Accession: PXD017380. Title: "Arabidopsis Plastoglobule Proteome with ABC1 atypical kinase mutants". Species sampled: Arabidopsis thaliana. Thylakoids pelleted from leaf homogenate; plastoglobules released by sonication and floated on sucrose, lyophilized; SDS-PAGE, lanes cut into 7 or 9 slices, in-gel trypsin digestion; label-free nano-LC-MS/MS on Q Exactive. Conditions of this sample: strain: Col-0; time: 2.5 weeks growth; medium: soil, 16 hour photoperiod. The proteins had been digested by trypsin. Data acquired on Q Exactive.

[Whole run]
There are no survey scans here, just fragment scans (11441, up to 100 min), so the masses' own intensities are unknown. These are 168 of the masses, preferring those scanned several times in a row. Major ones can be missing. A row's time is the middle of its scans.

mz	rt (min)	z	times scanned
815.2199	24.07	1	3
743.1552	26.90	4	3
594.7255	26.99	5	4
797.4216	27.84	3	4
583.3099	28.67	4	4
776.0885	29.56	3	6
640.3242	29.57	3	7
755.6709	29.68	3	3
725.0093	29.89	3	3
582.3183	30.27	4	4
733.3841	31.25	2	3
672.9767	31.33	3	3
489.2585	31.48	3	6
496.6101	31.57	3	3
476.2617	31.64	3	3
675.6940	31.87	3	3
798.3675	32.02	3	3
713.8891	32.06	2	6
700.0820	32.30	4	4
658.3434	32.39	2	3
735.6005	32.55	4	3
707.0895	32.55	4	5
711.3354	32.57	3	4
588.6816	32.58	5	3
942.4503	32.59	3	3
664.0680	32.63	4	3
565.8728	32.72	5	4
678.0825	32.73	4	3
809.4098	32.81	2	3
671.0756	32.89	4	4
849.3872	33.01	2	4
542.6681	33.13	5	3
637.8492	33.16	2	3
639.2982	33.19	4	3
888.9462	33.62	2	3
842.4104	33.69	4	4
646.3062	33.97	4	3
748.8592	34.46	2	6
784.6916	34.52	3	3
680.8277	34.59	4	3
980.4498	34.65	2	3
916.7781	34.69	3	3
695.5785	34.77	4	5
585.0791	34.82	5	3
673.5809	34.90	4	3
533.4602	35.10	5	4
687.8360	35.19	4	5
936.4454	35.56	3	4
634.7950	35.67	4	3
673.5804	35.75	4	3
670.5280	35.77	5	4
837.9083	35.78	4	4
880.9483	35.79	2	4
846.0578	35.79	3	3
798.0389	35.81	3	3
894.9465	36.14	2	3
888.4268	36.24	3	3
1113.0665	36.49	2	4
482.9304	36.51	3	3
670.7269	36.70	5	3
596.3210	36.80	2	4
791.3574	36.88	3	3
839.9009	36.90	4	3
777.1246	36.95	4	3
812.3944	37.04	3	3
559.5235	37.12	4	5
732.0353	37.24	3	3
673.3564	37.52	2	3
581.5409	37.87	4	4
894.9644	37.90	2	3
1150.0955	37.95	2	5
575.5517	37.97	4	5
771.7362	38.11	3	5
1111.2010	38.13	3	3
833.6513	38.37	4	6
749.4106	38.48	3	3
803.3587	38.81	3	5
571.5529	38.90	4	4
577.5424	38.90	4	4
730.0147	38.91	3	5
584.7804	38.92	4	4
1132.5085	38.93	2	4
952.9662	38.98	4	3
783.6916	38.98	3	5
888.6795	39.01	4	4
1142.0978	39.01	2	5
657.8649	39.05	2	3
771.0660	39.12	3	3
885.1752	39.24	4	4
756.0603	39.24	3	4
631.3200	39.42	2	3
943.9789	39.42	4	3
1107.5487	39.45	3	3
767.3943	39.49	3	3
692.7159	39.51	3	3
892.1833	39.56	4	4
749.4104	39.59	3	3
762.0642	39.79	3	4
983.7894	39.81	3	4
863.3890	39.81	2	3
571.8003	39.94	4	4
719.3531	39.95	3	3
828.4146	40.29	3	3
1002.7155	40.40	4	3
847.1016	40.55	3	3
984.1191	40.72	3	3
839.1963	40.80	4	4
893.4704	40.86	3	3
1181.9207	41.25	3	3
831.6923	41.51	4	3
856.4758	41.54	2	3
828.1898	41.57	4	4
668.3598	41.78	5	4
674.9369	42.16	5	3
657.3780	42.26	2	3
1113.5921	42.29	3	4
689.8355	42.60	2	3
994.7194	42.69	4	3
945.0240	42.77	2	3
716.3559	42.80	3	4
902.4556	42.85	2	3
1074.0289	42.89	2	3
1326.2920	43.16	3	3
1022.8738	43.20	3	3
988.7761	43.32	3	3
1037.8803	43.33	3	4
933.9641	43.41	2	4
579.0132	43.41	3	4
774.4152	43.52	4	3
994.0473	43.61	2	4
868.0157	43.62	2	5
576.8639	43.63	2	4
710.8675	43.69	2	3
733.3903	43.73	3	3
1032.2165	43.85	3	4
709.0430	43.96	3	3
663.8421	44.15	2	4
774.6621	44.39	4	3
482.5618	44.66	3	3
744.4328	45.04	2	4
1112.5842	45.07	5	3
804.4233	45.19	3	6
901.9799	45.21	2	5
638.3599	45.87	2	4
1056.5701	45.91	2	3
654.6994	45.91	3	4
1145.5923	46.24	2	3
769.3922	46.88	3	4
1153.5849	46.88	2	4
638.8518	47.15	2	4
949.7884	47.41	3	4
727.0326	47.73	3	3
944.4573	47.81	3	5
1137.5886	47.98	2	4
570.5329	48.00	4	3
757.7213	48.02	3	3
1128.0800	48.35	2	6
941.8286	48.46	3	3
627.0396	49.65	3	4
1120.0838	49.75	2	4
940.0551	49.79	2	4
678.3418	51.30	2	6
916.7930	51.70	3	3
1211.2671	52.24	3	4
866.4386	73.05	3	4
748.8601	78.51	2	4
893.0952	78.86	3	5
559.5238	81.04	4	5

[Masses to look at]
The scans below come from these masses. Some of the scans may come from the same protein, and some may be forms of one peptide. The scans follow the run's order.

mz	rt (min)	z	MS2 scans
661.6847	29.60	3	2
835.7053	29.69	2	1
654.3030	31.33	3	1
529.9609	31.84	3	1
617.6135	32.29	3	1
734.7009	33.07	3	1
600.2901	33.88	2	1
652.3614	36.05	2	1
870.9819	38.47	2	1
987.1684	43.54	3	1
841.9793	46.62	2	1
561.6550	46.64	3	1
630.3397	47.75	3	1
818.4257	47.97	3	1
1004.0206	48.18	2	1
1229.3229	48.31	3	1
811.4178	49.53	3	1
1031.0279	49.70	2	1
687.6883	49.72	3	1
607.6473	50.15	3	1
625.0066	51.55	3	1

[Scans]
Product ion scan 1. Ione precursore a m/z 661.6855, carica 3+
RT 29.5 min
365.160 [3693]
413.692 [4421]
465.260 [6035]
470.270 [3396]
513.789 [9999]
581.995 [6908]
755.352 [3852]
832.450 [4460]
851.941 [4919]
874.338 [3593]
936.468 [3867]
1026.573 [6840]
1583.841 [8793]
Labelled peaks:
465.260,y9++
470.270,y4
513.789,y10++
832.450,y8
1026.573,y10
Likeliest peptide: ALPPPENHTPPPPPAPEPK
Confidence: tentative
Protein: Probable clathrin assembly protein At4g32285 (At4g32285, Q8S9J8), if the peptide is right

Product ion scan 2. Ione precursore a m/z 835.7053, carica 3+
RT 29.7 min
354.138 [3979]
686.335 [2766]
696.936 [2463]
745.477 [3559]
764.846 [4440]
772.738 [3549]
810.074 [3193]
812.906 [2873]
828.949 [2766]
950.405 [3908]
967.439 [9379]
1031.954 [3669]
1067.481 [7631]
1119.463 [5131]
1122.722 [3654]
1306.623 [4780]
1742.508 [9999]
Labelled peaks:
354.138,b3-H2O
950.405,y9
967.439,y18++
1031.954,y19++
1067.481,y20++
1306.623,y12
Likeliest peptide: ENQAEGPESEQDKLESADNETGK
Confidence: tentative
Protein: RNA-binding motif protein 25 (RBM25, Q8VY15), if the peptide is right

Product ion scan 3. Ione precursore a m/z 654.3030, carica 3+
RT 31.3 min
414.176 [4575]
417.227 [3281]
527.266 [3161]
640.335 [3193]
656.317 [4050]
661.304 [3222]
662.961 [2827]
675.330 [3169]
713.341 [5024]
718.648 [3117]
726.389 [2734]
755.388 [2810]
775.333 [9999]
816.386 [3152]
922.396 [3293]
Labelled peaks:
414.176,b3
417.227,y3
527.266,b4
640.335,b5
775.333,y6
Likeliest peptide: FHEIIDGQVM(+15.99)NEDNQR
Confidence: fairly confident
Protein: Wall-associated receptor kinase 2 (WAK2, Q9LMP1)

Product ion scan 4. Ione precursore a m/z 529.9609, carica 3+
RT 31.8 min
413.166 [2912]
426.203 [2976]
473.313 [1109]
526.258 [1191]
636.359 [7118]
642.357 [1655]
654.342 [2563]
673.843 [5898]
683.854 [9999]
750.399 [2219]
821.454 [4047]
Labelled peaks:
413.166,internal-PEAD
636.359,y5
654.342,b6
673.843,y12++
750.399,y6
821.454,y7
Likeliest peptide: KLPEADIANPLHNR
Confidence: fairly confident
Protein: BEACH domain-containing protein C2 (BCHC2, F4IG73)

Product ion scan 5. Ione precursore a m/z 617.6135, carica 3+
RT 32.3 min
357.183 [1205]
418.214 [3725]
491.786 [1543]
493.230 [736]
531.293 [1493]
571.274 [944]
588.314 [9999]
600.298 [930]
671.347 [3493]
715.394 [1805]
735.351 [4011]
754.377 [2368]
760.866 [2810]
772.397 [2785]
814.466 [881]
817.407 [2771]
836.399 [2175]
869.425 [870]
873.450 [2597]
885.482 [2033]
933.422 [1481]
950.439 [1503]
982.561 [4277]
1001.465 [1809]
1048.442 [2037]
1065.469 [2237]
Labelled peaks:
531.293,y4
571.274,b6
588.314,y5
671.347,y6-CH4SO
735.351,y6
772.397,y7-CH4SO
836.399,y7
933.422,y8-NH3
950.439,y8
1001.465,y9-CH4SO
1048.442,y9-NH3
1065.469,y9
Likeliest peptide: VDALGDSQDNTM(+15.99)GLENR
Confidence: fairly confident
Protein: Probable nucleolar protein 5-2 (NOP5-2, Q9MAB3)

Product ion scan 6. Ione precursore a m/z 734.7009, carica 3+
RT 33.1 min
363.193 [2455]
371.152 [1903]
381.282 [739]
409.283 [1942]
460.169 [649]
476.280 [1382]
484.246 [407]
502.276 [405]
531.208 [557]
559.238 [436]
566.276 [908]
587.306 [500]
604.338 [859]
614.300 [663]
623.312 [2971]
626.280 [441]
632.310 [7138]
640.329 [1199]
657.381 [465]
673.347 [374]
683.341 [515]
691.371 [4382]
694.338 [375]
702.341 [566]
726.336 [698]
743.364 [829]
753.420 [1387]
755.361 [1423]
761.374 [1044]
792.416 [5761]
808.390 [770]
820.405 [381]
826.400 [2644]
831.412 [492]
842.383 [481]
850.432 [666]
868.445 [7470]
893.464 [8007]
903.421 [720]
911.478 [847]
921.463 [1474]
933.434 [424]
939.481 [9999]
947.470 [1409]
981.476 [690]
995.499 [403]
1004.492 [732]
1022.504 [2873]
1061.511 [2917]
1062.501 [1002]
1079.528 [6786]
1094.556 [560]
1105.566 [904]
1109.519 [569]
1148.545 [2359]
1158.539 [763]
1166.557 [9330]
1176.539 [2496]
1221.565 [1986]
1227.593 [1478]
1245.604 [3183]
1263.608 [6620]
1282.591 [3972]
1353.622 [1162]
Labelled peaks:
363.193,y3
409.283,b4
460.169,internal-SQED
476.280,y4
587.306,y5-NH3
604.338,y5
623.312,y12-H2O++
632.310,y12++
640.329,internal-PVVSQE
673.347,y6-H2O
691.371,y6
753.420,b7
792.416,y7
850.432,b8-H2O
868.445,b8
893.464,y8
921.463,b9-H2O
939.481,b9
1004.492,y9-H2O
1022.504,y9
1061.511,y10-H2O
1062.501,y10-NH3
1079.528,y10
1105.566,b11-H2O
1148.545,y11-H2O
1166.557,y11
1245.604,y12-H2O
1263.608,y12
Likeliest peptide: IPVVSQEDAPSGETTSQLSEK
Confidence: confident
Protein: ADP,ATP carrier protein 2, chloroplastic (AATP2, P92935)

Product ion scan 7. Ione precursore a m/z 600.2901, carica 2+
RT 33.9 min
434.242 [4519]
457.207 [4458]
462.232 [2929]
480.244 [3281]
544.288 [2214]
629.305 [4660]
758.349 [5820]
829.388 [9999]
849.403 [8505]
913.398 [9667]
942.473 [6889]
Labelled peaks:
629.305,y5
758.349,y6
829.388,y7
942.473,y8
Likeliest peptide: EQLAESYGFR
Confidence: fairly confident
Protein: Omega-6 fatty acid desaturase, chloroplastic (FAD6, P46312)

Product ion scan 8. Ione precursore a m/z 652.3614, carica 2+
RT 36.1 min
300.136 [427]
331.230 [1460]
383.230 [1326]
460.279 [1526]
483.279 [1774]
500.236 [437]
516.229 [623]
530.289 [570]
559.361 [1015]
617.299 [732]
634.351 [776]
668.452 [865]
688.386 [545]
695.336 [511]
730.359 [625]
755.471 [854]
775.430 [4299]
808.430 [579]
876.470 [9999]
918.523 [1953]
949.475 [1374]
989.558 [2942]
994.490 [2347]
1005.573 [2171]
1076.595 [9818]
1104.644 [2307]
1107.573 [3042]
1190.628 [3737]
Labelled peaks:
331.230,y3
460.279,y4
530.289,y10-NH3++
688.386,y6
775.430,y7
876.470,y8
989.558,y9
1076.595,y10
1190.628,y11
Likeliest peptide: INSLTSEVEALK
Confidence: confident
Protein: Myosin-17 (XI-K, F4K5J1)

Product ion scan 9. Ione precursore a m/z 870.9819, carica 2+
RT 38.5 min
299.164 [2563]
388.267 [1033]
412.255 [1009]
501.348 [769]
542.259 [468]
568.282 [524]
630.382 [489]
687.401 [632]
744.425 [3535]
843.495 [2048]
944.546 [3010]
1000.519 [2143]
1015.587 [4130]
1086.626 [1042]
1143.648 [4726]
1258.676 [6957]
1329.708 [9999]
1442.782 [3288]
Labelled peaks:
412.255,b4
501.348,y5
630.382,y6
687.401,y7
744.425,y8
843.495,y9
944.546,y10
1015.587,y11
1086.626,y12
1143.648,y13
1258.676,y14
1329.708,y15
1442.782,y16
Likeliest peptide: GQILADGAATVGGELALGK
Confidence: confident
Protein: DNA-directed RNA polymerase subunit beta (rpoB, P50546)

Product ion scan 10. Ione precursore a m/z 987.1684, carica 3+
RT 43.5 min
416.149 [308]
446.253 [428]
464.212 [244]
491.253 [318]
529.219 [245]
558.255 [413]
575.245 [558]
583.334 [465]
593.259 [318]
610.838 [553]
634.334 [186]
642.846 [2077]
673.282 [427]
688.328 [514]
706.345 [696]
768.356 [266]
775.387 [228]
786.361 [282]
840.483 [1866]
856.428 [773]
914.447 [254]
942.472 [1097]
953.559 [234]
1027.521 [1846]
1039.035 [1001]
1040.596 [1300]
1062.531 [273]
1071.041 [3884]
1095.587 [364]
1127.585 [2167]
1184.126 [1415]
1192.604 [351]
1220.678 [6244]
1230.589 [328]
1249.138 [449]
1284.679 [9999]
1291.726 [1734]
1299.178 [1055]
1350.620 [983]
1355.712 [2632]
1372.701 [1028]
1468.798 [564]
Labelled peaks:
464.212,b4
491.253,internal-FTEL
575.245,b5-H2O
583.334,y5
593.259,b5
634.334,y12-NH3++
642.846,y12++
688.328,b6-H2O
706.345,b6
840.483,y8
942.472,y18++
953.559,y9
1027.521,y20++
1040.596,y10
1062.531,y21-NH3++
1071.041,y21++
1095.587,y22-CH4SO++
1127.585,y22++
1184.126,y23++
1220.678,y12-CH4SO
1230.589,b12-H2O
1284.679,y12
1291.726,y13-CH4SO
1299.178,y25++
1355.712,y13
1372.701,y26++
1468.798,y14
Likeliest peptide: SQFTELISGLGDQDLAPM(+15.99)SLGLSHSLAR
Confidence: confident
Protein: Probable nucleolar protein 5-2 (NOP5-2, Q9MAB3)

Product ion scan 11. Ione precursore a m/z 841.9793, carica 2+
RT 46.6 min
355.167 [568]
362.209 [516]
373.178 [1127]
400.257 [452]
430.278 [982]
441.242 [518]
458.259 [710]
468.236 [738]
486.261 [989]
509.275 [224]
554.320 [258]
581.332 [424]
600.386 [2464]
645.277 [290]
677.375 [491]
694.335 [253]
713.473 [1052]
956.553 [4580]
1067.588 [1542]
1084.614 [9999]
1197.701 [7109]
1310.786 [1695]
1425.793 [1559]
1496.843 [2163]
Labelled peaks:
355.167,b4-H2O
373.178,b4
430.278,y4
486.261,b5
581.332,b6-H2O
600.386,y6
713.473,y7
956.553,y9
1067.588,y10-NH3
1084.614,y10
1197.701,y11
1310.786,y12
1425.793,y13
1496.843,y14
Likeliest peptide: SVADLLQDQLGLALAR
Confidence: confident
Protein: DNA-directed RNA polymerase subunit beta (rpoB, P50546)

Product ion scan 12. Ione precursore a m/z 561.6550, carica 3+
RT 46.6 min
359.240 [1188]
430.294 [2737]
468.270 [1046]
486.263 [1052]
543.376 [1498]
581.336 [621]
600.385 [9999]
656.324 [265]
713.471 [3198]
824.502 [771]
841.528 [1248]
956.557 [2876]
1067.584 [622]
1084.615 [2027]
The same neutral mass as scan 11, at another charge and at about the same time. The peaks in common include that scan's b5, y6, y7, y9 and y10.
Labelled peaks:
359.240,y3
486.263,b5
581.336,b6-H2O
600.385,y6
713.471,y7
824.502,y8-NH3
841.528,y8
956.557,y9
1067.584,y10-NH3
1084.615,y10
Likeliest peptide: SVADLLQDQLGLALAR
Confidence: fairly confident
Protein: DNA-directed RNA polymerase subunit beta (rpoB, P50546)

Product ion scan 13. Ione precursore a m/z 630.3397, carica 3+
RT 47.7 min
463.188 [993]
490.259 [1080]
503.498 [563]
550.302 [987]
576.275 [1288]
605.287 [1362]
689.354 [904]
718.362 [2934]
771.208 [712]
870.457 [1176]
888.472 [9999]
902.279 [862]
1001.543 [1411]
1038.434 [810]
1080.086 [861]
Labelled peaks:
463.188,b4
490.259,y4
576.275,b5
605.287,y5
689.354,b6
718.362,y6
870.457,y8-H2O
888.472,y8
1001.543,b9
Likeliest peptide: VDTM(+15.99)IIQAIGLLDDLDK
Confidence: fairly confident
Protein: Probable nucleolar protein 5-2 (NOP5-2, Q9MAB3) (or a close relative)

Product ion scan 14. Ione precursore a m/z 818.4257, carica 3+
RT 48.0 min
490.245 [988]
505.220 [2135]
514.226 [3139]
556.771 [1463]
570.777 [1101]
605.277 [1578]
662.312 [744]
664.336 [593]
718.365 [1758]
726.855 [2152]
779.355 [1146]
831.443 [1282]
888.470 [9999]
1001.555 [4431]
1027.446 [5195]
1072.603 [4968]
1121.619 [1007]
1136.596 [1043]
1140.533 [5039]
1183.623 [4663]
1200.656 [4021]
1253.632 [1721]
Compared with scan 13, the neutral mass is about 564.26 Da heavier. Recurring here: that scan's y5, y6 and y8. Shifted by that mass: that scan's b4 to 1027.446 (b9 here), b5 to 1140.533 (b10 here), b6 to 1253.632 (b11 here).
Labelled peaks:
490.245,y4
505.220,b9-H2O++
514.226,b9++
570.777,b10++
605.277,y5
664.336,b6
718.365,y6
726.855,b13++
779.355,b7
831.443,y7
888.470,y8
1001.555,y9
1027.446,b9
1072.603,y10
1140.533,b10
1183.623,y11-NH3
1200.656,y11
1253.632,b11
Likeliest peptide: FSSDKVDTM(+15.99)IIQAIGLLDDLDK
Confidence: confident
Protein: Probable nucleolar protein 5-2 (NOP5-2, Q9MAB3) (or a close relative)

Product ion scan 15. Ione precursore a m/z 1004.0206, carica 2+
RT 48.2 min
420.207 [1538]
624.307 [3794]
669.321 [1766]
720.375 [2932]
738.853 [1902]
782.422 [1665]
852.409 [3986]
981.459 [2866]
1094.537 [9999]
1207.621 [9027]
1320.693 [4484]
Labelled peaks:
420.207,y4
624.307,y6
669.321,b6-H2O
852.409,y8
981.459,y9
1094.537,y10
1207.621,y11
1320.693,y12
Likeliest peptide: ETTLNQLLIELDGFDTGK
Confidence: fairly confident
Protein: Probable inactive ATP-dependent zinc metalloprotease FTSHI 1, chloroplastic (FTSHI1, O22993)

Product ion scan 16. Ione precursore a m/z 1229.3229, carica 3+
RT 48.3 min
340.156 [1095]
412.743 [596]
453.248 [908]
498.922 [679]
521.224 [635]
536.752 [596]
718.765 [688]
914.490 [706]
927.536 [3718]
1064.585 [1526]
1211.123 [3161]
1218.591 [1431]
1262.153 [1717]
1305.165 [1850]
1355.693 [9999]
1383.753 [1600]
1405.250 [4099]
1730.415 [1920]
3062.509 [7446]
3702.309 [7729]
Labelled peaks:
453.248,internal-PQNL
927.536,y8
1064.585,y9
1211.123,y21++
1305.165,y23++
1355.693,y24++
1405.250,y25++
1730.415,y31++
Likeliest peptide: LIPTPQNLVTSTPLTTTYESFFGLHPLSQVLDR
Confidence: tentative
Protein: DNA-directed RNA polymerase subunit beta (rpoB, P50546), if the peptide is right

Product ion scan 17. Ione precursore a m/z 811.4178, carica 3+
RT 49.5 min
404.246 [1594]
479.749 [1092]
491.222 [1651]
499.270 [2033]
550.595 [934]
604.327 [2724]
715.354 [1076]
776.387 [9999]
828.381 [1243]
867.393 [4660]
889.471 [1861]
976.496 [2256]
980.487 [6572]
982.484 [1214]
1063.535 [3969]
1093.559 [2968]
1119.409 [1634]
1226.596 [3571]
Labelled peaks:
404.246,y4
479.749,y10-H2O++
604.327,y6
776.387,y8
867.393,b8
889.471,y9
976.496,y10
980.487,b9
1063.535,y11
1093.559,b10
1226.596,y12
Likeliest peptide: YAM(+15.99)DLSGLLLLYSSLGDAEGVTK
Confidence: fairly confident
Protein: Coatomer subunit beta'-2 (At1g52360, Q9C827)

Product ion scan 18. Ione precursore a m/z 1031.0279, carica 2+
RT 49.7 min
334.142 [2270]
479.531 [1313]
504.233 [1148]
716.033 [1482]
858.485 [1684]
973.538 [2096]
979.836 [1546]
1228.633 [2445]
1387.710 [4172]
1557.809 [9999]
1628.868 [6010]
Labelled peaks:
334.142,b3
858.485,y7
973.538,y8
1387.710,y12
1557.809,y14
1628.868,y15
Likeliest peptide: FADVAGIDEAVDELQELVK
Confidence: fairly confident
Protein: Probable inactive ATP-dependent zinc metalloprotease FTSHI 1, chloroplastic (FTSHI1, O22993)

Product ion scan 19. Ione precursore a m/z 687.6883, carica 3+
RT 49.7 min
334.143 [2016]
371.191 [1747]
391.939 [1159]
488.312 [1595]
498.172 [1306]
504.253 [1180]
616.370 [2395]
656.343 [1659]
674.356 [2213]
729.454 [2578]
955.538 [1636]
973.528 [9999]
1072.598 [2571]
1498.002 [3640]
Labelled peaks:
334.143,b3
488.312,y4
504.253,b5
616.370,y5
656.343,b7-H2O
674.356,b7
729.454,y6
973.528,y8
1072.598,y9
Likeliest peptide: FADVAGIDEAVDELQELVK
Confidence: fairly confident
Protein: Probable inactive ATP-dependent zinc metalloprotease FTSHI 1, chloroplastic (FTSHI1, O22993)

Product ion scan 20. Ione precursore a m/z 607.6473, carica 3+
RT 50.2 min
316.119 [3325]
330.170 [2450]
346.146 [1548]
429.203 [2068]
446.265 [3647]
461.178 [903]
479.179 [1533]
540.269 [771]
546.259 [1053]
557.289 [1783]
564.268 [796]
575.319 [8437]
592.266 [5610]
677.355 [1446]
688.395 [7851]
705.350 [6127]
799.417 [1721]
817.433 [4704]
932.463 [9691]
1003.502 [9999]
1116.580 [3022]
Labelled peaks:
316.119,internal-ADE
330.170,internal-SEI
429.203,internal-LADE
446.265,y4
479.179,internal-DFSE
564.268,a5
592.266,b5
677.355,a6
688.395,y6
705.350,b6
799.417,y7-H2O
817.433,y7
932.463,y8
1003.502,y9
1116.580,y10
Likeliest peptide: LDFSEILADEIEADLK
Confidence: fairly confident
Protein: Probable nucleolar protein 5-2 (NOP5-2, Q9MAB3)

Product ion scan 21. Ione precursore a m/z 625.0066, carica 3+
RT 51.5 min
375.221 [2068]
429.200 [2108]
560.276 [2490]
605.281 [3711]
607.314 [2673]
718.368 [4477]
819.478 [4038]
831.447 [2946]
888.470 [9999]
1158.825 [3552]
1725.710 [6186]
Relative to scan 13, the neutral mass is about 16.00 Da lighter. Recurring here: that scan's y5, y6 and y8. Moved by the same mass: scan 13's b5 to 560.276.
Labelled peaks:
375.221,y3
560.276,b5
605.281,y5
718.368,y6
831.447,y7
888.470,y8
Likeliest peptide: VDTMIIQAIGLLDDLDK
Confidence: fairly confident
Protein: Probable nucleolar protein 5-2 (NOP5-2, Q9MAB3) (or a close relative)

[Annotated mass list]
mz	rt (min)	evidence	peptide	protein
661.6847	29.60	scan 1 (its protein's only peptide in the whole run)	ALPPPENHTPPPPPAPEPK (uncertain)	At4g32285, if the peptide is right (rests on one peptide)
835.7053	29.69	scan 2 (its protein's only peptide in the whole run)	ENQAEGPESEQDKLESADNETGK (uncertain)	RBM25, if the peptide is right (rests on one peptide)
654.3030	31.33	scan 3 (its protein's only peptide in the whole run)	FHEIIDGQVM(+15.99)NEDNQR	WAK2 (rests on one peptide)
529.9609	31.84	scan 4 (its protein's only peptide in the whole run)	KLPEADIANPLHNR	BCHC2 (rests on one peptide)
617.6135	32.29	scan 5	VDALGDSQDNTM(+15.99)GLENR	NOP5-2
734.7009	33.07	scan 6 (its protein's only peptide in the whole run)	IPVVSQEDAPSGETTSQLSEK	AATP2 (rests on one peptide)
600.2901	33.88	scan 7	EQLAESYGFR	FAD6
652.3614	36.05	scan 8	INSLTSEVEALK	XI-K
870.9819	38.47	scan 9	GQILADGAATVGGELALGK	rpoB
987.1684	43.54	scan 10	SQFTELISGLGDQDLAPM(+15.99)SLGLSHSLAR	NOP5-2
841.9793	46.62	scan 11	SVADLLQDQLGLALAR	rpoB
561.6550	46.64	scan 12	SVADLLQDQLGLALAR	rpoB
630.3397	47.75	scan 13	VDTM(+15.99)IIQAIGLLDDLDK	NOP5-2 (or a close relative)
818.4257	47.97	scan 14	FSSDKVDTM(+15.99)IIQAIGLLDDLDK	NOP5-2 (or a close relative)
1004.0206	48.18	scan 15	ETTLNQLLIELDGFDTGK	FTSHI1
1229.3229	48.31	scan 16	LIPTPQNLVTSTPLTTTYESFFGLHPLSQVLDR (uncertain)	rpoB, if the peptide is right
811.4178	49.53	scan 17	YAM(+15.99)DLSGLLLLYSSLGDAEGVTK	At1g52360
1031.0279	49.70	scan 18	FADVAGIDEAVDELQELVK	FTSHI1
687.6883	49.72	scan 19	FADVAGIDEAVDELQELVK	FTSHI1
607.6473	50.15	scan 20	LDFSEILADEIEADLK	NOP5-2
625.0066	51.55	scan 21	VDTMIIQAIGLLDDLDK	NOP5-2 (or a close relative)

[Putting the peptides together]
- Scans 5, 10, 13, 14, 20 and 21: 5 peptides of Probable nucleolar protein 5-2 (NOP5-2, Q9MAB3). These scans cover residues 120-147, 152-173, 219-234 and 371-387 of its 533 residues. 2 of the peptides could also come from a close relative.
- Scans 9, 11 and 12: 2 peptides of DNA-directed RNA polymerase subunit beta (rpoB, P50546). These scans cover residues 316-331 and 637-655 of its 1072 residues. Scan 16 may belong here too.
- Scans 15, 18 and 19: 2 peptides of Probable inactive ATP-dependent zinc metalloprotease FTSHI 1, chloroplastic (FTSHI1, O22993). These scans cover residues 429-447 and 558-575 of its 946 residues.